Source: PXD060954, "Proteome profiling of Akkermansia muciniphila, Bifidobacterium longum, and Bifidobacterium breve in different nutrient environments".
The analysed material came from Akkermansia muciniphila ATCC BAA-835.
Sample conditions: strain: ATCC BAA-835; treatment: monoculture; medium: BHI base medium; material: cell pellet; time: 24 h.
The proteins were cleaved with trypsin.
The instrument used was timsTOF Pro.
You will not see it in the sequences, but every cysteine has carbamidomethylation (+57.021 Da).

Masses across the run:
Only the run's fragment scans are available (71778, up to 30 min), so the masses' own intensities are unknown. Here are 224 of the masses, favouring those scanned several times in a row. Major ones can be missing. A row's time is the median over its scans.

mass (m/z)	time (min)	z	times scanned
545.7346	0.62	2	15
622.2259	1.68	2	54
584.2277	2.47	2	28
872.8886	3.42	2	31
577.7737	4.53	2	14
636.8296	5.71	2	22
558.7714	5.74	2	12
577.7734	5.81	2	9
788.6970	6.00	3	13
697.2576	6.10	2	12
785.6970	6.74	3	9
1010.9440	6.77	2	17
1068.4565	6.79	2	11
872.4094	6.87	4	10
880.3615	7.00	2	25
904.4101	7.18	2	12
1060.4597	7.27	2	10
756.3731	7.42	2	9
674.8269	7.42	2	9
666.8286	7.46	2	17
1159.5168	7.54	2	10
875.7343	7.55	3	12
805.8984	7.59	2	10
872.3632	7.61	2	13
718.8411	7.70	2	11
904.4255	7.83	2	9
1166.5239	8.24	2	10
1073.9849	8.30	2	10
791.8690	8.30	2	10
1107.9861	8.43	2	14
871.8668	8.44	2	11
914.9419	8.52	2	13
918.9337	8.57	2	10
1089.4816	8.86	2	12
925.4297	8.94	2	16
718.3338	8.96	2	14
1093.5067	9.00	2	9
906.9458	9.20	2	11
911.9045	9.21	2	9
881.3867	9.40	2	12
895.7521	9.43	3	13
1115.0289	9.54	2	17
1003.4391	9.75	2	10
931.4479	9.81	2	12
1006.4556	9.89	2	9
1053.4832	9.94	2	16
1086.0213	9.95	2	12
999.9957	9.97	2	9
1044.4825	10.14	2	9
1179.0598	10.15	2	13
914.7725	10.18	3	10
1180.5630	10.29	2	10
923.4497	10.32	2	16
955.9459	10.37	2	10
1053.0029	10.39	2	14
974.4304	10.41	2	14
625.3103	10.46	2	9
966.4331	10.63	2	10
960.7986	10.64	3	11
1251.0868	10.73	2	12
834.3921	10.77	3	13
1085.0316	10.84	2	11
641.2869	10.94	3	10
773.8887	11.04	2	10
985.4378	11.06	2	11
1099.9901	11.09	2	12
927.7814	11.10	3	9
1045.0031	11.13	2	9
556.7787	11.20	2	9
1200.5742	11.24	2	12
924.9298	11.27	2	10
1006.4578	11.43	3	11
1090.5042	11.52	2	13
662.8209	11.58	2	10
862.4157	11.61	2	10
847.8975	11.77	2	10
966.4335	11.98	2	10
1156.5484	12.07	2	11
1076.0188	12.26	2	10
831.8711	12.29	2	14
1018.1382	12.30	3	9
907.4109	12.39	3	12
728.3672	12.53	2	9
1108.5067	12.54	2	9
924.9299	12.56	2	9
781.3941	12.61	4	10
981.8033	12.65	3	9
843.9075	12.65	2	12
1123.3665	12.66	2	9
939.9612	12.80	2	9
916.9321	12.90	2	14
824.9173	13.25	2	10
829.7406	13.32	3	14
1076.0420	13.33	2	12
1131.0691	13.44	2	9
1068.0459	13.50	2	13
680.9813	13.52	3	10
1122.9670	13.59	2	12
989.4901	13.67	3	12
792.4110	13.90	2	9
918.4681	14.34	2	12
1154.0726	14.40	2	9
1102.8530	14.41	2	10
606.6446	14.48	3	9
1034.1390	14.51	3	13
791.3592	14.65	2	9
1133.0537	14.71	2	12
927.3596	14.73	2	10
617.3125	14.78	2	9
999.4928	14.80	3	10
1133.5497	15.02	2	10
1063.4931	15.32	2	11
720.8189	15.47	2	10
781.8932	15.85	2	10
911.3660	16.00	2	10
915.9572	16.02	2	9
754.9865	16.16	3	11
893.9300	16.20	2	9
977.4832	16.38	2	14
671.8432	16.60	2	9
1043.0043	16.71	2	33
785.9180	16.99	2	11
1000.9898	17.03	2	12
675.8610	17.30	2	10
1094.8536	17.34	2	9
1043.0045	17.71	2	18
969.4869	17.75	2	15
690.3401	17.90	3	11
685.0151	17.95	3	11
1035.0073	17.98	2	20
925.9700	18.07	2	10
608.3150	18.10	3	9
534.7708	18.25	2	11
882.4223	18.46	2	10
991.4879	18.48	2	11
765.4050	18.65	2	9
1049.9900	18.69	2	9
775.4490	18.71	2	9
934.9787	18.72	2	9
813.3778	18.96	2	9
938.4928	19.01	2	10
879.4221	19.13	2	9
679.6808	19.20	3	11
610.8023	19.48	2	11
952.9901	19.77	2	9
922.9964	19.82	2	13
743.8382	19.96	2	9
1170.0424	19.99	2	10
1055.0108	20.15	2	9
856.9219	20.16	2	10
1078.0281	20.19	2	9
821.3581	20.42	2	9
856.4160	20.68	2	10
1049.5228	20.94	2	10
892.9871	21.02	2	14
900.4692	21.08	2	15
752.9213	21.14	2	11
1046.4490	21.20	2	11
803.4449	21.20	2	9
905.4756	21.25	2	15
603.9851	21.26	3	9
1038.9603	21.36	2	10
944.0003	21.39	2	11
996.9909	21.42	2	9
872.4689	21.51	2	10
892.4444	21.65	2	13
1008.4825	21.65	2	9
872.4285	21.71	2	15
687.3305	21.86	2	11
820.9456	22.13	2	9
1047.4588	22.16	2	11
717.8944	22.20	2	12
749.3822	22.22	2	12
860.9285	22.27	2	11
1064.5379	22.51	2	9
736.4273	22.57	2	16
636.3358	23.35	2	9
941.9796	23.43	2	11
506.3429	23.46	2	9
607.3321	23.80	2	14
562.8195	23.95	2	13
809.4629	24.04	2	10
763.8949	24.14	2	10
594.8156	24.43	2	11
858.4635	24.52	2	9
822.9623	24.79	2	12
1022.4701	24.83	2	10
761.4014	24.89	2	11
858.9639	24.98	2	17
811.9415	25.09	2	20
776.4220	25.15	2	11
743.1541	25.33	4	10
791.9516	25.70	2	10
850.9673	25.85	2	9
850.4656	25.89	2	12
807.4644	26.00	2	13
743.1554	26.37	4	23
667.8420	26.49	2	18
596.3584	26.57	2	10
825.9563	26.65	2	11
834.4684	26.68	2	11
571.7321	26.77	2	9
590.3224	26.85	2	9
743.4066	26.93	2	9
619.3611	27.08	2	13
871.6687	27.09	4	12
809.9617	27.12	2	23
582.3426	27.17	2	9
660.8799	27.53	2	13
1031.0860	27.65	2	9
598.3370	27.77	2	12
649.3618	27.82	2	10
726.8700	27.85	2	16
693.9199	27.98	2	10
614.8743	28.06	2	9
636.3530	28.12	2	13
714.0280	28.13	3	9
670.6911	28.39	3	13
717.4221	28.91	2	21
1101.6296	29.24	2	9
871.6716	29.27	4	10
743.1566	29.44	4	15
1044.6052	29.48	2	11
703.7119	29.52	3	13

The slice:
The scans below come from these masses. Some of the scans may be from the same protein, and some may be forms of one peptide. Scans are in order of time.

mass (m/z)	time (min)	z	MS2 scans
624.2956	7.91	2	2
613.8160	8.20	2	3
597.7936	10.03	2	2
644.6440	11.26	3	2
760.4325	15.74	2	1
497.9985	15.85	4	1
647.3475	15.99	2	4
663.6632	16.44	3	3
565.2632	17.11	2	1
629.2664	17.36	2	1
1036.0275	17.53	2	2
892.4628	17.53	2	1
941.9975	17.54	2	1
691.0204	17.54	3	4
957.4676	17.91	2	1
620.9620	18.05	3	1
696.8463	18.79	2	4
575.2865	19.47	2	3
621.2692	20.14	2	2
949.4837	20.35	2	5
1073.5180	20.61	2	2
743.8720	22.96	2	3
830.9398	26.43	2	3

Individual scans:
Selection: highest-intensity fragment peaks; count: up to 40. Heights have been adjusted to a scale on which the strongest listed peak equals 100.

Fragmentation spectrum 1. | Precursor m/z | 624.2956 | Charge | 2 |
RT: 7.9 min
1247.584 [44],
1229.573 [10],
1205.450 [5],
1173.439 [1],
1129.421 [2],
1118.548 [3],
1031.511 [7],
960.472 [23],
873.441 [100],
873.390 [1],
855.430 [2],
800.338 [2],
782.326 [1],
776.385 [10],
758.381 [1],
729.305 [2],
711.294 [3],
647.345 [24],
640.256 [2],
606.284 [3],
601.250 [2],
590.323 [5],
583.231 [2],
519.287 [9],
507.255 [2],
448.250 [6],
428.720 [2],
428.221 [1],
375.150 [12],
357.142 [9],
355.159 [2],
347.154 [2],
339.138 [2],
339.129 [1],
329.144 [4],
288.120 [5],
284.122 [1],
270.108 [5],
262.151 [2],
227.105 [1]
Candidate: ESASPEGAASVSR
Reliability: confident
From: Metal dependent phosphohydrolase (Amuc_0264, B2UMF8)
Peak annotations:
y9: 873.441
parent: 1247.584
y7: 647.345
y10: 960.472
b4: 375.150
y8: 776.385
y5: 519.287
b4-H2O: 357.142
y11: 1031.511
y4: 448.250
y6: 590.323
b3: 288.120
b3-H2O: 270.108
int(EGAA): 329.144
b8-H2O: 711.294
y12: 1118.548
b7-H2O: 640.256
b8: 729.305
b9: 800.338
int(PEGA): 355.159
y11-H2O^2: 507.255
y2: 262.151
a4: 347.154
y9-H2O: 855.430
b6: 601.250
b6-H2O: 583.231
int(PEG): 284.122
b9-H2O: 782.326
y9-H2O^2: 428.221
y8-H2O: 758.381

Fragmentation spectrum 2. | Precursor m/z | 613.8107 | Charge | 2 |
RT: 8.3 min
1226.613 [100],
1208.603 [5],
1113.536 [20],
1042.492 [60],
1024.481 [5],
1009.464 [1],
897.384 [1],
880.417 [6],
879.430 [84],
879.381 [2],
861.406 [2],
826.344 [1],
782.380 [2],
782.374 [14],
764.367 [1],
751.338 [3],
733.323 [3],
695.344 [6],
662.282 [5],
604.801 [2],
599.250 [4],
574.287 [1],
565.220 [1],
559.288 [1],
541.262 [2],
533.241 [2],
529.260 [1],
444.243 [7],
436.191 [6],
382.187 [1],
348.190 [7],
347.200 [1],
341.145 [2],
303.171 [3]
Candidate: IAYPSHNPEAK
Reliability: confident
From: Metal dependent phosphohydrolase (Amuc_0264, B2UMF8)
Peak annotations:
parent: 1226.613
y8: 879.430
y9: 1042.492
y10: 1113.536
y4: 444.243
b3: 348.190
y6: 695.344
b8: 880.417
int(PSHN): 436.191
y9-H2O: 1024.481
int(PSHNPE): 662.282
y7: 782.380
y5-NH3: 541.262
y8-H2O: 861.406
int(NPE): 341.145
int(PSHNP): 533.241
parent-H2O^2: 604.801
b9: 1009.464
y7-H2O: 764.367

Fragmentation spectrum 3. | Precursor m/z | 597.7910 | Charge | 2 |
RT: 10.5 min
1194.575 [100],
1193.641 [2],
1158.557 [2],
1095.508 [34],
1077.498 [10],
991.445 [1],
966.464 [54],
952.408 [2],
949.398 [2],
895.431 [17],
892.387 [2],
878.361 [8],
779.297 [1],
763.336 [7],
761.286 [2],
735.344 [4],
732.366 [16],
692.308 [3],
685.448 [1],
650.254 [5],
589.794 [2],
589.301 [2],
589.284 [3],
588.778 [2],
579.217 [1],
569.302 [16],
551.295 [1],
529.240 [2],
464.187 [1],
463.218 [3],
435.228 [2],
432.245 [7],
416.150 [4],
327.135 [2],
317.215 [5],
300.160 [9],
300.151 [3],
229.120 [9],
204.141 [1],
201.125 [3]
Candidate: VEAYYHDIGK
Reliability: confident
From: Metal dependent phosphohydrolase (Amuc_0264, B2UMF8)
Peak annotations:
parent: 1194.575
y8: 966.464
y9: 1095.508
y7: 895.431
y6: 732.366
y5: 569.302
y9-H2O: 1077.498
b2: 229.120
b3: 300.160
b7: 878.361
b6: 763.336
y4: 432.245
y3: 317.215
a6: 735.344
a2: 201.125
parent-NH3^2: 589.284
b4: 463.218
int(YHDI): 529.240
parent-H2O^2: 588.778
int(YY): 327.135
y5-H2O: 551.295
b8: 991.445
int(YYHD): 579.217

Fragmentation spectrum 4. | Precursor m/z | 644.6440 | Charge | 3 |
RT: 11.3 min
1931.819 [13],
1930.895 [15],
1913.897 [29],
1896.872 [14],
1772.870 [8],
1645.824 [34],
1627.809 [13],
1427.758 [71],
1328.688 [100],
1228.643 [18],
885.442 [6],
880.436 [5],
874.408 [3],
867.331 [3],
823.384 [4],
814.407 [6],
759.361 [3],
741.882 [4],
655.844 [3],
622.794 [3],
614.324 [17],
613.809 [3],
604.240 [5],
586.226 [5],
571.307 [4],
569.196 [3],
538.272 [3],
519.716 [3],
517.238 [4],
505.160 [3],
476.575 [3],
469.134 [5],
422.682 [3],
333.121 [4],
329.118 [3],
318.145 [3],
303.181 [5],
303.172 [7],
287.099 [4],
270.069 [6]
Candidate: DGNWVTSMRPTTPADQR
Reliability: fairly confident
From: Lipoprotein (CXU22_03935, A0A2N8HFA2)
Peak annotations:
y14: 1645.824
y14-H2O: 1627.809
y14-H2O^2: 814.407
y8: 885.442
b3-NH3: 270.069
y2: 303.181
y15^2: 880.436
b3: 287.099

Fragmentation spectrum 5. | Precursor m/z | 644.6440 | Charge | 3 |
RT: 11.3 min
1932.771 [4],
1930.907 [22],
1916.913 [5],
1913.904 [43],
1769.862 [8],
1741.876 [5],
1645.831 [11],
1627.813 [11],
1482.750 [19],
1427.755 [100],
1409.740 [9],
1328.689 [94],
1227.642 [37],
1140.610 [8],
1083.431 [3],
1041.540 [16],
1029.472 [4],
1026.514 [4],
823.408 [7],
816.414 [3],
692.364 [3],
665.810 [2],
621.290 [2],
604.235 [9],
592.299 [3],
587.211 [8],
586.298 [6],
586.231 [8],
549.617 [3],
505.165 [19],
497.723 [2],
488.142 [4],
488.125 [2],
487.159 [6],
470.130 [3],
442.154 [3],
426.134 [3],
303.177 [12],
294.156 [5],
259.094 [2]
Candidate: DGNWVTSMRPTTPADQR
Reliability: fairly confident
From: Lipoprotein (CXU22_03935, A0A2N8HFA2)
Peak annotations:
y9: 1041.540
y2: 303.177
y14^2: 823.408
y5: 586.298

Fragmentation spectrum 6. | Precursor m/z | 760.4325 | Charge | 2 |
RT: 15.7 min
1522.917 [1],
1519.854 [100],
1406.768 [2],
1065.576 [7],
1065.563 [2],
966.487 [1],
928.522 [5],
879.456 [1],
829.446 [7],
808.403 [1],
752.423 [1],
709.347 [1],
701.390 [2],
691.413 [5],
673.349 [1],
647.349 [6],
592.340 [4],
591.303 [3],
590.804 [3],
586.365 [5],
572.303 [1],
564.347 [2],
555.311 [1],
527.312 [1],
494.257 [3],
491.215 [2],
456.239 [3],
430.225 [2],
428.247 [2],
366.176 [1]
Candidate: IIIDHVQDGVALAR
Reliability: confident
From: Metal dependent phosphohydrolase (Amuc_0264, B2UMF8)
Peak annotations:
parent: 1519.854
y8: 829.446
y10: 1065.576
y12^2: 647.349
y9: 928.522
b6: 691.413
y6: 586.365
b5: 592.340
y11^2 M+1: 591.303
y11^2: 590.804
y7: 701.390
a5: 564.347
y13: 1406.768
b11-H2O^2: 572.303
int(IDH): 366.176
Probable second peptide in the scan: VGEGIVSAVGSAPSYK (2+), giving y4 494.257, b6 555.311, y7 709.347, y9 879.456, y10 966.487

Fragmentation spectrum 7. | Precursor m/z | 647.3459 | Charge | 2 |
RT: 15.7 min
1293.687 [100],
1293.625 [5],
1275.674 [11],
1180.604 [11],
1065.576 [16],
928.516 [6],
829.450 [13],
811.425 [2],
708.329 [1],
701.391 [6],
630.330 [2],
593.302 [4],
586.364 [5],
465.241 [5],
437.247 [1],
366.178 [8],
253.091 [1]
Compared with scan 6, the neutral mass is about 226.17 Da lighter. Shared peaks include scan 6's y6, y7, y8, y9 and y10. Moved by the same mass: that scan's b6 to 465.241 (b4 here), y13 to 1180.604 (y11 here).
Candidate: IDHVQDGVALAR
Reliability: confident
From: Metal dependent phosphohydrolase (Amuc_0264, B2UMF8)
Peak annotations:
parent: 1293.687
y10: 1065.576
y8: 829.450
y11: 1180.604
b3: 366.178
y7: 701.391
y9: 928.516
y6: 586.364
b4: 465.241
b5: 593.302
b6: 708.329
a4: 437.247

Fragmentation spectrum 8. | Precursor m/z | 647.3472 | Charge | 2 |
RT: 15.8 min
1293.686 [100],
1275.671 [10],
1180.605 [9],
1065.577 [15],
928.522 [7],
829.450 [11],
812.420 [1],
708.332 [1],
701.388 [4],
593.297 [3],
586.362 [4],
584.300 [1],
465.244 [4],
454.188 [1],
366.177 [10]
The same precursor as scan 7 and at about the same time. Shared peaks include that scan's b5, b6, y6, y7, y8, y9, y10 and y11.
Candidate: IDHVQDGVALAR
Reliability: confident
From: Metal dependent phosphohydrolase (Amuc_0264, B2UMF8)
Peak annotations:
parent: 1293.686
y10: 1065.577
y8: 829.450
b3: 366.177
y11: 1180.605
y9: 928.522
y7: 701.388
b4: 465.244
y6: 586.362
b5: 593.297
y8-NH3: 812.420
b6: 708.332

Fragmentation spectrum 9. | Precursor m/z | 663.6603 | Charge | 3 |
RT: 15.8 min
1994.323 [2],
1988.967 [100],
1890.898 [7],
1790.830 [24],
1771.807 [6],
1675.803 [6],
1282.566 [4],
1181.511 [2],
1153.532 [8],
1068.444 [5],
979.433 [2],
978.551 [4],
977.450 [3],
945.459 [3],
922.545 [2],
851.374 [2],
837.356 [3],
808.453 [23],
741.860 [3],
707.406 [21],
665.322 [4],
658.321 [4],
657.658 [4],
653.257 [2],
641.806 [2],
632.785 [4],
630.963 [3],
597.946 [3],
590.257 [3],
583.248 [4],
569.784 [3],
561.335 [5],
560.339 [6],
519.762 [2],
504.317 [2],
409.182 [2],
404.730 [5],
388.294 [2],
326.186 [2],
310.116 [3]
Candidate: VVDGHLDDCGLTFGDLKK
Reliability: confident
From: Metal dependent phosphohydrolase (Amuc_0264, B2UMF8)
Peak annotations:
parent: 1988.967
y16: 1790.830
y7: 808.453
y6: 707.406
a11: 1153.532
y15: 1675.803
y5: 560.339
b10: 1068.444
y7^2: 404.730
parent-H2O^3: 657.658
b12: 1282.566
y9: 978.551
b12-H2O^2: 632.785
int(DGH): 310.116
y17^2: 945.459
int(VDGH): 409.182
b8: 851.374
b11: 1181.511
y3: 388.294

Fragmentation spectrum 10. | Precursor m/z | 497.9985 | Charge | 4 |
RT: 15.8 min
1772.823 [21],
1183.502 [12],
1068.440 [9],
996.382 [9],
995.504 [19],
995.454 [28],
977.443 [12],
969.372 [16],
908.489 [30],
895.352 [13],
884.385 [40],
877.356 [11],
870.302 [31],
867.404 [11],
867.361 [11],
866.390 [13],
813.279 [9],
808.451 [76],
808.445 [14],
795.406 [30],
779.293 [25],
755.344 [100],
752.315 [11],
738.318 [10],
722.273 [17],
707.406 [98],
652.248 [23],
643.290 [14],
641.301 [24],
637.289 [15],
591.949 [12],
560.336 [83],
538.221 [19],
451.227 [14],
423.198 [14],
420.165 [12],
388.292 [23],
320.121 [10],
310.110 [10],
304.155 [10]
The same neutral mass as scan 9, in a different charge state and at about the same time. Shared peaks include scan 9's b10, y3, y5, y6 and y7.
Candidate: VVDGHLDDCGLTFGDLKK
Reliability: fairly confident
From: Metal dependent phosphohydrolase (Amuc_0264, B2UMF8)
Peak annotations:
y6: 707.406
y5: 560.336
y7: 808.451
y3: 388.292
y16-H2O: 1772.823
int(DGHL): 423.198
int(FGD): 320.121
b10: 1068.440

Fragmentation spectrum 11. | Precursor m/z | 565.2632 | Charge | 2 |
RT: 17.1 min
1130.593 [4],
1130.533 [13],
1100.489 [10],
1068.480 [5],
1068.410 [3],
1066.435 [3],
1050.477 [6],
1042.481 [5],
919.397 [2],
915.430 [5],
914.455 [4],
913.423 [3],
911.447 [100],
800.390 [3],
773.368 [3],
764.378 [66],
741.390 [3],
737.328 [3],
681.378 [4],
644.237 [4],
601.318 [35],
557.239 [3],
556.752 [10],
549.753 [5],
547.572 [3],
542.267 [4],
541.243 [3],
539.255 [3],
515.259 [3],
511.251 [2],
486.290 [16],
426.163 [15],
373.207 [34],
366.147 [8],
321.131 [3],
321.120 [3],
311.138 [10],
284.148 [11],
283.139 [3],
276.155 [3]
Candidate: SMFYDLPEK
Reliability: confident
From: DUF302 domain-containing protein (Amuc_1196, B2URD6)
Peak annotations:
y7: 911.447
y6: 764.378
y5: 601.318
y3: 373.207
y4: 486.290
int(FYD): 426.163
parent-NH3^2: 556.752
int(FY): 311.138
b3: 366.147
y8: 1042.481
b5: 644.237
y2: 276.155

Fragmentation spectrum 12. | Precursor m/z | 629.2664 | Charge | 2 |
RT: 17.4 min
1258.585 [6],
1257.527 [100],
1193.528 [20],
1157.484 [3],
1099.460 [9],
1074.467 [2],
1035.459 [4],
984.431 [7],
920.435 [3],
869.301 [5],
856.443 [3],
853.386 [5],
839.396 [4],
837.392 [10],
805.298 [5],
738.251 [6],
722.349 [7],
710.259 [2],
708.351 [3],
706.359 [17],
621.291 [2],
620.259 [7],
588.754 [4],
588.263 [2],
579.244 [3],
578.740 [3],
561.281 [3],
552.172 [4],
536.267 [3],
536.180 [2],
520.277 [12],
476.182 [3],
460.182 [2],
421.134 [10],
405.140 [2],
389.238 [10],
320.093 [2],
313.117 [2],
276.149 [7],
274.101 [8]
Candidate: TGDM[Oxidation]MWMIEK
Reliability: tentative
Not ruled out: TGDMM[Oxidation]WMIEK (tentative)
Same sequence; the site is what is uncertain.
From: DUF302 domain-containing protein (Amuc_1196, B2URD6)
Peak annotations (first sequence):
parent: 1257.527
y5: 706.359
y4: 520.277
b4: 421.134
y3: 389.238
y6: 837.392
y8: 1099.460
b3: 274.101
parent-H2O^2: 620.259
y7: 984.431
y2: 276.149
b6: 738.251
b7-CH4SO: 805.298
b7: 869.301
y8-CH4SO: 1035.459
b5: 552.172
y9^2 M+1: 579.244
y7-CH4SO: 920.435
y9^2: 578.740
a6: 710.259

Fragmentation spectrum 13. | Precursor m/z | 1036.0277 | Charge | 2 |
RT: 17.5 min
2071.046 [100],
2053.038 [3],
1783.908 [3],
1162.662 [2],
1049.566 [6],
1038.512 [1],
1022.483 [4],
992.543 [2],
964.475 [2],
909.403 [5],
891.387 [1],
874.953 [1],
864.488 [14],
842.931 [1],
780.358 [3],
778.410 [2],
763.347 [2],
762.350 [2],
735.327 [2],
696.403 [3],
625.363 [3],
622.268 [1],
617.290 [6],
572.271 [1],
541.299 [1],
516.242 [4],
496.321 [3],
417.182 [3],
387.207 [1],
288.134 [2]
Candidate: GMVVETYEIGQPAAEHLVK
Reliability: confident
From: DUF302 domain-containing protein (Amuc_1196, B2URD6)
Peak annotations:
parent: 2071.046
y8: 864.488
y10: 1049.566
b6: 617.290
b8: 909.403
b5: 516.242
b9: 1022.483
b7: 780.358
y5: 625.363
y4: 496.321
y6: 696.403
y16: 1783.908
b7-H2O: 762.350
b3: 288.134
y11: 1162.662
y14^2: 778.410
y9: 992.543
b8-H2O: 891.387
y15^2: 842.931
b4: 387.207

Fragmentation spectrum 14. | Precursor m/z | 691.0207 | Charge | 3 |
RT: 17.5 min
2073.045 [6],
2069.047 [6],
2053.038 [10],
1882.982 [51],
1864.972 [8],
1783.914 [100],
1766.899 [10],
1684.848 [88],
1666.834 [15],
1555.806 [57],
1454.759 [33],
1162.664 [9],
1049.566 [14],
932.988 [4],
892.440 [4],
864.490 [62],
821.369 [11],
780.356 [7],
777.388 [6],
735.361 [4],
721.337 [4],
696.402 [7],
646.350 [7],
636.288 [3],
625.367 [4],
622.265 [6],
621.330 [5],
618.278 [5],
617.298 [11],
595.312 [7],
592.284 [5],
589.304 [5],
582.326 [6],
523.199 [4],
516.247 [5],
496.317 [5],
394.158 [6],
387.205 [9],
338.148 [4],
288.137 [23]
Same neutral mass as scan 13, at another charge and at about the same time. Shared peaks include scan 13's b7, y4, y5, y6, y8, y10, y11 and y16.
Candidate: GMVVETYEIGQPAAEHLVK
Reliability: confident
From: DUF302 domain-containing protein (Amuc_1196, B2URD6)
Peak annotations:
y16: 1783.914
y15: 1684.848
y8: 864.490
y14: 1555.806
y17: 1882.982
y13: 1454.759
b3: 288.137
y15-H2O: 1666.834
y10: 1049.566
b6: 617.298
y16-NH3: 1766.899
y11: 1162.664
b4: 387.205
y17-H2O: 1864.972
y16^3: 595.312
y6: 696.402
y12^2: 646.350
b7: 780.356
int(ETY): 394.158
y4: 496.317
b5: 516.247
y5: 625.367
int(ETYE): 523.199
y17-H2O^2: 932.988

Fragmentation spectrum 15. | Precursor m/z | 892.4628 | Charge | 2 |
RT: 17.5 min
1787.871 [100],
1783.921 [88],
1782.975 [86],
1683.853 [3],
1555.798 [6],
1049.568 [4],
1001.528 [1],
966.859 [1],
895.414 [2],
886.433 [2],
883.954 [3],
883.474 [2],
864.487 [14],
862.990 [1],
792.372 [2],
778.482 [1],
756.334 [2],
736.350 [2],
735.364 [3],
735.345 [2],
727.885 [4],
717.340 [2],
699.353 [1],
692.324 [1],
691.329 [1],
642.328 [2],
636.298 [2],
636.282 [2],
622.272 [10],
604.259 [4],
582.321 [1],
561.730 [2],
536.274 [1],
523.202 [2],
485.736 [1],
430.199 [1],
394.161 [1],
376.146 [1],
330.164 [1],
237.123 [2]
Relative to scan 14, the neutral mass is about 287.13 Da lighter. Recurring here: that scan's y8, y10 and y14. Shifted by that mass: that scan's b6 to 330.164 (b3 here).
Candidate: VETYEIGQPAAEHLVK
Reliability: fairly confident
From: DUF302 domain-containing protein (Amuc_1196, B2URD6)
Peak annotations:
parent: 1783.921
y8: 864.487
b5: 622.272
y14: 1555.798
y10: 1049.568
b5-H2O: 604.259
y13^2: 727.885
parent-NH3^2: 883.954
b6: 735.364
b6-H2O: 717.340
b7: 792.372
b3: 330.164

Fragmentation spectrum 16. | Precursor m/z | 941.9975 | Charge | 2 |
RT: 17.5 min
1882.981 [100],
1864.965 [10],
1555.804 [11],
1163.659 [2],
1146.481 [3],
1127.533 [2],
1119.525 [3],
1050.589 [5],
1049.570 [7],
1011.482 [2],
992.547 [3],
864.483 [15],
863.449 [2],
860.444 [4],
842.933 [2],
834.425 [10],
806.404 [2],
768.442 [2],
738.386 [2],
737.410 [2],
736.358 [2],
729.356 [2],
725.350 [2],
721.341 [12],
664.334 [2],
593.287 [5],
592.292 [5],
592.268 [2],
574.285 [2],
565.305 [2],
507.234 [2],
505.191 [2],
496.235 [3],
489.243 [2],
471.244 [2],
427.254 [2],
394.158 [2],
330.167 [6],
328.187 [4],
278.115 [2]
Relative to scan 15, this peptide measures about 99.07 Da heavier. Shared peaks include that scan's y8, y10 and y14. Shifted by that mass: scan 15's b5 to 721.341 (b6 here), b6 to 834.425 (b7 here).
Candidate: VVETYEIGQPAAEHLVK
Reliability: fairly confident
From: DUF302 domain-containing protein (Amuc_1196, B2URD6)
Peak annotations:
parent: 1882.981
y8: 864.483
b6: 721.341
y14: 1555.804
b7: 834.425
y10: 1049.570
int(VET): 330.167
b5: 592.292
b3: 328.187
b16-NH3^2: 860.444
y9: 992.547
y15^2: 842.933
int(ETY): 394.158
b5-H2O: 574.285

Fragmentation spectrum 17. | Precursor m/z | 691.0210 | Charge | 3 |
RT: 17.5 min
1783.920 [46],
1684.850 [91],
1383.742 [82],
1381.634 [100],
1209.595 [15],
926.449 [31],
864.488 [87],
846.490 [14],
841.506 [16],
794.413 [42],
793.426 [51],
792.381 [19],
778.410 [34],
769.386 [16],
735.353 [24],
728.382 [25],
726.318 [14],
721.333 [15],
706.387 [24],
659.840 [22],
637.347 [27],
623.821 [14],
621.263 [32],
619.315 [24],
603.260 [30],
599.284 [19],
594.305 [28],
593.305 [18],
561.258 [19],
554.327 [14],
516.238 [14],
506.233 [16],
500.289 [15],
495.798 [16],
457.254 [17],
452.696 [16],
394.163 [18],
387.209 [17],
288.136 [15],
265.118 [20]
The same neutral mass as scan 13, at another charge and at about the same time. The peaks in common include that scan's b3, b4, y8, y14^2 and y16.
Candidate: GMVVETYEIGQPAAEHLVK
Reliability: tentative
From: DUF302 domain-containing protein (Amuc_1196, B2URD6), if the peptide is right
Peak annotations:
y15: 1684.850
y8: 864.488
y16: 1783.920
y14^2: 778.410
y12-H2O^2: 637.347
int(PAAEHL): 619.315
b6-H2O: 599.284
int(ETY): 394.163
b4: 387.209
int(PAAEH): 506.233
b3: 288.136
y8-H2O: 846.490

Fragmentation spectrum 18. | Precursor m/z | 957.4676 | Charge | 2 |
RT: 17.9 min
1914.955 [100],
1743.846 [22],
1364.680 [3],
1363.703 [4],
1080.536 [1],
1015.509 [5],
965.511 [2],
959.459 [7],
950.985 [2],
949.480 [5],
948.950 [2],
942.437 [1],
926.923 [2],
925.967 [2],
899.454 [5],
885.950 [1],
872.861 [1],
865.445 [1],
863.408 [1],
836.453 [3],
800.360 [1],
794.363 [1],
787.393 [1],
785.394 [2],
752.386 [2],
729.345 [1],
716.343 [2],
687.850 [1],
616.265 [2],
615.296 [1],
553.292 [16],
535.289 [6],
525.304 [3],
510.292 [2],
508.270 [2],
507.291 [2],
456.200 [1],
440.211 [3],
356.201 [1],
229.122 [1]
Candidate: AVPEIM[Oxidation]ELPDAGTLQEGK
Reliability: tentative
From: Metal dependent phosphohydrolase (Amuc_0264, B2UMF8), if the peptide is right
Peak annotations:
y16: 1743.846
b8: 899.454
y10: 1015.509
parent-NH3^2: 948.950
b5: 510.292
y16-H2O^2: 863.408

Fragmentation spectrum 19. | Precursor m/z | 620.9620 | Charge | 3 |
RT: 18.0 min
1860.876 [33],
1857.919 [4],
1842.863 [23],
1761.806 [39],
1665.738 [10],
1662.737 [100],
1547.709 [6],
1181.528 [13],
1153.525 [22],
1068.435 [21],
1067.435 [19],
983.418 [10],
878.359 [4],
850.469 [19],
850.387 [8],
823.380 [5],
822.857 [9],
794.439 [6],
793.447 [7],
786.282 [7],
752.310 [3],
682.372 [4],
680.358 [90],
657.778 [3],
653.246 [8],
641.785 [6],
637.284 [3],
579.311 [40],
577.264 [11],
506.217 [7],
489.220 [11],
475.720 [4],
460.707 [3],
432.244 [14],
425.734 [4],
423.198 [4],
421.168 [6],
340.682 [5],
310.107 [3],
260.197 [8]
Against scan 9, the neutral mass is about 128.09 Da lighter. The peaks in common include that scan's b10 and b11. Shifted by that mass, divided by the ion's charge: that scan's y3 to 260.197 (y2 here), y5 to 432.244 (y4 here), y6 to 579.311 (y5 here), y7 to 680.358 (y6 here), y7^2 to 340.682 (y6^2 here).
Candidate: VVDGHLDDCGLTFGDLK
Reliability: confident
From: Metal dependent phosphohydrolase (Amuc_0264, B2UMF8)
Peak annotations:
y15: 1662.737
y6: 680.358
y5: 579.311
y16: 1761.806
parent: 1860.876
a11: 1153.525
b10: 1068.435
y8: 850.469
y4: 432.244
b11: 1181.528
y15-H2O^2: 822.857
y2: 260.197
b9^2: 506.217
y7: 793.447
int(TFGD): 421.168
y14: 1547.709
b12^2: 641.785
y6^2: 340.682
y8^2: 425.734
int(DGHL): 423.198

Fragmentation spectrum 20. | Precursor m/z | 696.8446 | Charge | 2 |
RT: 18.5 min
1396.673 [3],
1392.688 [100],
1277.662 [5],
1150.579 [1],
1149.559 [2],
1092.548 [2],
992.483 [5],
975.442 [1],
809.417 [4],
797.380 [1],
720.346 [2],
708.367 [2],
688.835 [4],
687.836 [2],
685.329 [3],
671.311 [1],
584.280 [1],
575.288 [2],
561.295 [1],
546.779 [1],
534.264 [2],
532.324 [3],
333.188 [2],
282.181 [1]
Candidate: DKGPWTFIDASR
Reliability: confident
From: DUF302 domain-containing protein (Amuc_1196, B2URD6)
Peak annotations:
parent: 1392.688
y11: 1277.662
y7: 809.417
b6: 685.329
y9: 1092.548
parent-H2O^2: 687.836
y6: 708.367
y10: 1149.559
y10^2: 575.288
y3: 333.188
y9^2: 546.779
y5: 561.295
b5: 584.280

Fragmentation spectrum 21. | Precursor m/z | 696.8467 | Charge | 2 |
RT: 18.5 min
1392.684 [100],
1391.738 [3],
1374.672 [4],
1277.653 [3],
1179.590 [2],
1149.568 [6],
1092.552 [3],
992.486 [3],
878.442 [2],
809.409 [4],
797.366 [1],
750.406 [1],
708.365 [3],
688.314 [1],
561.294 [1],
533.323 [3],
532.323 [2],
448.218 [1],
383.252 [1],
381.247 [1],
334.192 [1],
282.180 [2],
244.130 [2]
The same precursor as scan 20 and at about the same time. The peaks in common include that scan's y5, y6, y7, y9, y10 and y11.
Candidate: DKGPWTFIDASR
Reliability: confident
From: DUF302 domain-containing protein (Amuc_1196, B2URD6)
Peak annotations:
parent: 1392.684
y10: 1149.568
y7: 809.409
y9: 1092.552
y6: 708.365
y11: 1277.653
b2: 244.130
y5: 561.294
y4: 448.218

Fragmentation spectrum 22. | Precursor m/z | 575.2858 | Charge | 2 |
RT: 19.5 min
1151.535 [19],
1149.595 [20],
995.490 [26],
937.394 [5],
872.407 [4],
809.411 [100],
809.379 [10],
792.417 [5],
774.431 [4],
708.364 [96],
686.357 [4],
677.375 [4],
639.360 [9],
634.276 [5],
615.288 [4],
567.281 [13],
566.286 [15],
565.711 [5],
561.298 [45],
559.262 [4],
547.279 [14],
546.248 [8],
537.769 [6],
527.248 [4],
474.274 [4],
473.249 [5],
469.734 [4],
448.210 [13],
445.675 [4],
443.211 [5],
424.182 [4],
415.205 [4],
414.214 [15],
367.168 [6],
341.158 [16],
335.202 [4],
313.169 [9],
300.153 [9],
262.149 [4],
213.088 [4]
Compared with scan 20, this peptide measures about 243.12 Da lighter. Recurring here: that scan's y5, y6 and y7. Shifted by that mass: that scan's b5 to 341.158 (b3 here).
Candidate: GPWTFIDASR
Reliability: confident
From: DUF302 domain-containing protein (Amuc_1196, B2URD6)
Peak annotations:
y7: 809.411
y6: 708.364
y5: 561.298
y8: 995.490
b3: 341.158
parent-H2O^2: 566.286
y4: 448.210
int(IDA): 300.153
a3: 313.169
y9-H2O^2: 537.769
y2: 262.149

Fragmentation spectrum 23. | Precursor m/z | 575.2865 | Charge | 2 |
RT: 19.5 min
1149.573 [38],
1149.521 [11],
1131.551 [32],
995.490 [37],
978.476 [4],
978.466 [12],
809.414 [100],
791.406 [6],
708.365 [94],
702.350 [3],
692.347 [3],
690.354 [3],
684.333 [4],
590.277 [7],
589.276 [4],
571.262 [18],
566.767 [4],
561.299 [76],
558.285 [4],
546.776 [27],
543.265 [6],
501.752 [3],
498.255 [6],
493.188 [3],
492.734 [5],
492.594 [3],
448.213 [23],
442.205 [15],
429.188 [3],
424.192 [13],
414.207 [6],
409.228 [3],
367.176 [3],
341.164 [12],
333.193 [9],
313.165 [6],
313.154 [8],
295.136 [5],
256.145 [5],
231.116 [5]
Same precursor as scan 22 and at about the same time. The peaks in common include scan 22's b3, y4, y5, y6, y7 and y8.
Candidate: GPWTFIDASR
Reliability: confident
From: DUF302 domain-containing protein (Amuc_1196, B2URD6)
Peak annotations:
y7: 809.414
y6: 708.365
y5: 561.299
parent: 1149.573
y8: 995.490
y9^2: 546.776
y4: 448.213
b5-H2O: 571.262
b4: 442.205
b4-H2O: 424.192
b3: 341.164
y8-NH3: 978.466
y3: 333.193
y8^2: 498.255
y7-H2O: 791.406
a3: 313.165
b5: 589.276
parent-NH3^2: 566.767
b6: 702.350
y6-H2O: 690.354

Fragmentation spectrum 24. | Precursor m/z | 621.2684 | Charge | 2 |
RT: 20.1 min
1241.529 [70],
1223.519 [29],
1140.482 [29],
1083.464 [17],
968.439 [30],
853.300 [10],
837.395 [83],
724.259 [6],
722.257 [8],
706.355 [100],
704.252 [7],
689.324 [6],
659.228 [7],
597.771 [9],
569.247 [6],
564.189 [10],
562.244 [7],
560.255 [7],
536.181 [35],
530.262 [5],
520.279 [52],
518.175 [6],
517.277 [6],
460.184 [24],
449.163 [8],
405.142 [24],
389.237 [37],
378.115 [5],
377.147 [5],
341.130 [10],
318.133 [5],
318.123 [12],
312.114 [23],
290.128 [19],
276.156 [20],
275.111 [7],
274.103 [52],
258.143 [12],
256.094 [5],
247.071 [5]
Candidate: TGDMMWMIEK
Reliability: confident
From: DUF302 domain-containing protein (Amuc_1196, B2URD6)
Peak annotations:
y5: 706.355
y6: 837.395
parent: 1241.529
b3: 274.103
y4: 520.279
y3: 389.237
b5: 536.181
y7: 968.439
y9: 1140.482
b4: 405.142
y2: 276.156
int(MW-CO): 290.128
y8: 1083.464
int(MW): 318.123
y2-H2O: 258.143
b7: 853.300
int(DMMW): 564.189
b6: 722.257
int(MMW): 449.163
b6-H2O: 704.252
b5-H2O: 518.175
y5-NH3: 689.324
a4: 377.147
int(DMM): 378.115
b3-H2O: 256.094

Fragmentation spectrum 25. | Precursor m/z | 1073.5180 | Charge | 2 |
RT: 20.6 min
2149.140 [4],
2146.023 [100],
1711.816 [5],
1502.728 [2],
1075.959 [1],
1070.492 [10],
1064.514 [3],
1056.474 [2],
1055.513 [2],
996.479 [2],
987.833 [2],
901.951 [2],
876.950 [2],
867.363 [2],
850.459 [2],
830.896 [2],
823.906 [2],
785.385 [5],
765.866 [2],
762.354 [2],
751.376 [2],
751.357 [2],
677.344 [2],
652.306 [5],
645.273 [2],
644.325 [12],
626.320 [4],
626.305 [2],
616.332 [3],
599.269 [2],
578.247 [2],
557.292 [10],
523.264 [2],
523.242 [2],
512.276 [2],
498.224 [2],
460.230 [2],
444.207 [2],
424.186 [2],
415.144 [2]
Candidate: VESGLASPDDVPEVVESNFR
Reliability: fairly confident
From: Metal dependent phosphohydrolase (Amuc_0264, B2UMF8)
Peak annotations:
parent: 2146.023
b7: 644.325
b11: 1070.492
b6: 557.292
y5: 652.306
b7-H2O: 626.320
a7: 616.332
parent-H2O^2: 1064.514
y15^2: 830.896
y6: 751.376
y4: 523.264
int(SPDD): 415.144
y13: 1502.728

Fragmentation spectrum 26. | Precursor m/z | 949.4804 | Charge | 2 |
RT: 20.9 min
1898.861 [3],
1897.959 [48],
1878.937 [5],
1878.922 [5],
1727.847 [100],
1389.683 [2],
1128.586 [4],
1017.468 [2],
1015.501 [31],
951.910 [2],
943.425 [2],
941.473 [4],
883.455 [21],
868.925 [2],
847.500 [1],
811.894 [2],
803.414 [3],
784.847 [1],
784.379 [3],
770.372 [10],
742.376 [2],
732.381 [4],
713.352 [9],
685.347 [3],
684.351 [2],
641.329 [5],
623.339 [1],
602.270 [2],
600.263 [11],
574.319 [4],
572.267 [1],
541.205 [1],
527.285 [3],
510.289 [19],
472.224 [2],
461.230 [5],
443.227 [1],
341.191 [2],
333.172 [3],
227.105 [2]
Candidate: AVPEIMELPDAGTLQEGK
Reliability: confident
From: Metal dependent phosphohydrolase (Amuc_0264, B2UMF8)
Peak annotations:
y16: 1727.847
parent: 1897.959
y10: 1015.501
b8: 883.455
b5: 510.289
int(PEIME): 600.263
b7: 770.372
int(PEIMEL): 713.352
b6: 641.329
y4: 461.230
y11: 1128.586
y7: 732.381
y5: 574.319
y8: 803.414
y3: 333.172
y14-H2O^2: 742.376
y4-H2O: 443.227

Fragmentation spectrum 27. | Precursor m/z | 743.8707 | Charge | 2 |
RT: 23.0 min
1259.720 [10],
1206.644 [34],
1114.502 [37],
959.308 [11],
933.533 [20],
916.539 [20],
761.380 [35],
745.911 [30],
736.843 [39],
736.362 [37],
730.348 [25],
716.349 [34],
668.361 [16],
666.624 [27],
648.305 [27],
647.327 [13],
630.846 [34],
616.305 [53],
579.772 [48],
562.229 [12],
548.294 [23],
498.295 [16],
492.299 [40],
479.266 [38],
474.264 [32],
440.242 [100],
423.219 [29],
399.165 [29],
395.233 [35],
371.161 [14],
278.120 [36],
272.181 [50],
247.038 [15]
Candidate: no confident match

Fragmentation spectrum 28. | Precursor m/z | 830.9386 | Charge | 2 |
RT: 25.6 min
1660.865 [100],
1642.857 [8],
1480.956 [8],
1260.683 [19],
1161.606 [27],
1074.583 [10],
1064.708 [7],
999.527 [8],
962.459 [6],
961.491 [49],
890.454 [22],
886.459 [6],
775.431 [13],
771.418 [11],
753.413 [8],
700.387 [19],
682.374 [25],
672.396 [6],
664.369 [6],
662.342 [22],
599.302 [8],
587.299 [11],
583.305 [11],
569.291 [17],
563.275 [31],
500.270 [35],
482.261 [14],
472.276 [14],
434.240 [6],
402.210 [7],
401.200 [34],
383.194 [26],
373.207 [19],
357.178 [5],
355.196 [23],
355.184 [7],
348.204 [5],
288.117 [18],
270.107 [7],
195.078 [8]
Candidate: ETGIVSLADIVESATR
Reliability: confident
From: Metal dependent phosphohydrolase (Amuc_0264, B2UMF8)
Peak annotations:
parent: 1660.865
y9: 961.491
b5: 500.270
b4: 401.200
y5: 563.275
y11: 1161.606
b4-H2O: 383.194
b7-H2O: 682.374
y6: 662.342
y8: 890.454
y12: 1260.683
b7: 700.387
a4: 373.207
b3: 288.117
b6-H2O: 569.291
a5: 472.276
b5-H2O: 482.261
y7: 775.431
b8: 771.418
b6: 587.299
y10: 1074.583
b10: 999.527
b8-H2O: 753.413
b3-H2O: 270.107
b9: 886.459
y4: 434.240

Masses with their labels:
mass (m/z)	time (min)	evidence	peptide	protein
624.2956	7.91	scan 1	ESASPEGAASVSR	Metal dependent phosphohydrolase (B2UMF8)
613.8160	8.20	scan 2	IAYPSHNPEAK	Metal dependent phosphohydrolase (B2UMF8)
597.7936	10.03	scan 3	VEAYYHDIGK	Metal dependent phosphohydrolase (B2UMF8)
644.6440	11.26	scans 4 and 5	DGNWVTSMRPTTPADQR	Lipoprotein (A0A2N8HFA2)
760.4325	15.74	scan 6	IIIDHVQDGVALAR	Metal dependent phosphohydrolase (B2UMF8)
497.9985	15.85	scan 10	VVDGHLDDCGLTFGDLKK	Metal dependent phosphohydrolase (B2UMF8)
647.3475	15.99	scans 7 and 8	IDHVQDGVALAR	Metal dependent phosphohydrolase (B2UMF8)
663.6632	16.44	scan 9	VVDGHLDDCGLTFGDLKK	Metal dependent phosphohydrolase (B2UMF8)
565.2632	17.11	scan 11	SMFYDLPEK	DUF302 domain-containing protein (B2URD6)
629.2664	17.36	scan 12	TGDM[Oxidation]MWMIEK (site uncertain)	DUF302 domain-containing protein (B2URD6)
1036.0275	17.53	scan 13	GMVVETYEIGQPAAEHLVK	DUF302 domain-containing protein (B2URD6)
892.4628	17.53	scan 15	VETYEIGQPAAEHLVK	DUF302 domain-containing protein (B2URD6)
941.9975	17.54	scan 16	VVETYEIGQPAAEHLVK	DUF302 domain-containing protein (B2URD6)
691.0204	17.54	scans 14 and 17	GMVVETYEIGQPAAEHLVK	DUF302 domain-containing protein (B2URD6)
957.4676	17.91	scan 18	AVPEIM[Oxidation]ELPDAGTLQEGK (uncertain)	Metal dependent phosphohydrolase (B2UMF8), if the peptide is right
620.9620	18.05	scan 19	VVDGHLDDCGLTFGDLK	Metal dependent phosphohydrolase (B2UMF8)
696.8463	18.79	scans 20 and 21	DKGPWTFIDASR	DUF302 domain-containing protein (B2URD6)
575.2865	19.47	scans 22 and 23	GPWTFIDASR	DUF302 domain-containing protein (B2URD6)
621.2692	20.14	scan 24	TGDMMWMIEK	DUF302 domain-containing protein (B2URD6)
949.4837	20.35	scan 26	AVPEIMELPDAGTLQEGK	Metal dependent phosphohydrolase (B2UMF8)
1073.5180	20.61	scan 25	VESGLASPDDVPEVVESNFR	Metal dependent phosphohydrolase (B2UMF8)
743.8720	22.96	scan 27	unknown	-
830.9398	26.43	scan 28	ETGIVSLADIVESATR	Metal dependent phosphohydrolase (B2UMF8)

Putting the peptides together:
- Scans 1, 2, 3, 6, 7, 8, 9, 10, 19, 25, 26 and 28: 10 peptides of Metal dependent phosphohydrolase (Amuc_0264, B2UMF8). These scans cover residues 15-27, 323-332, 361-374, 413-432, 442-457, 479-496, 513-523 and 550-567 of its 586 residues. Scan 18 may belong here too.
- Scans 11, 12, 13, 14, 15, 16, 20, 21, 22, 23 and 24: 7 peptides of DUF302 domain-containing protein (Amuc_1196, B2URD6). These scans cover residues 39-48, 87-105, 146-157 and 165-173 of its 188 residues. Scan 17 may belong here too.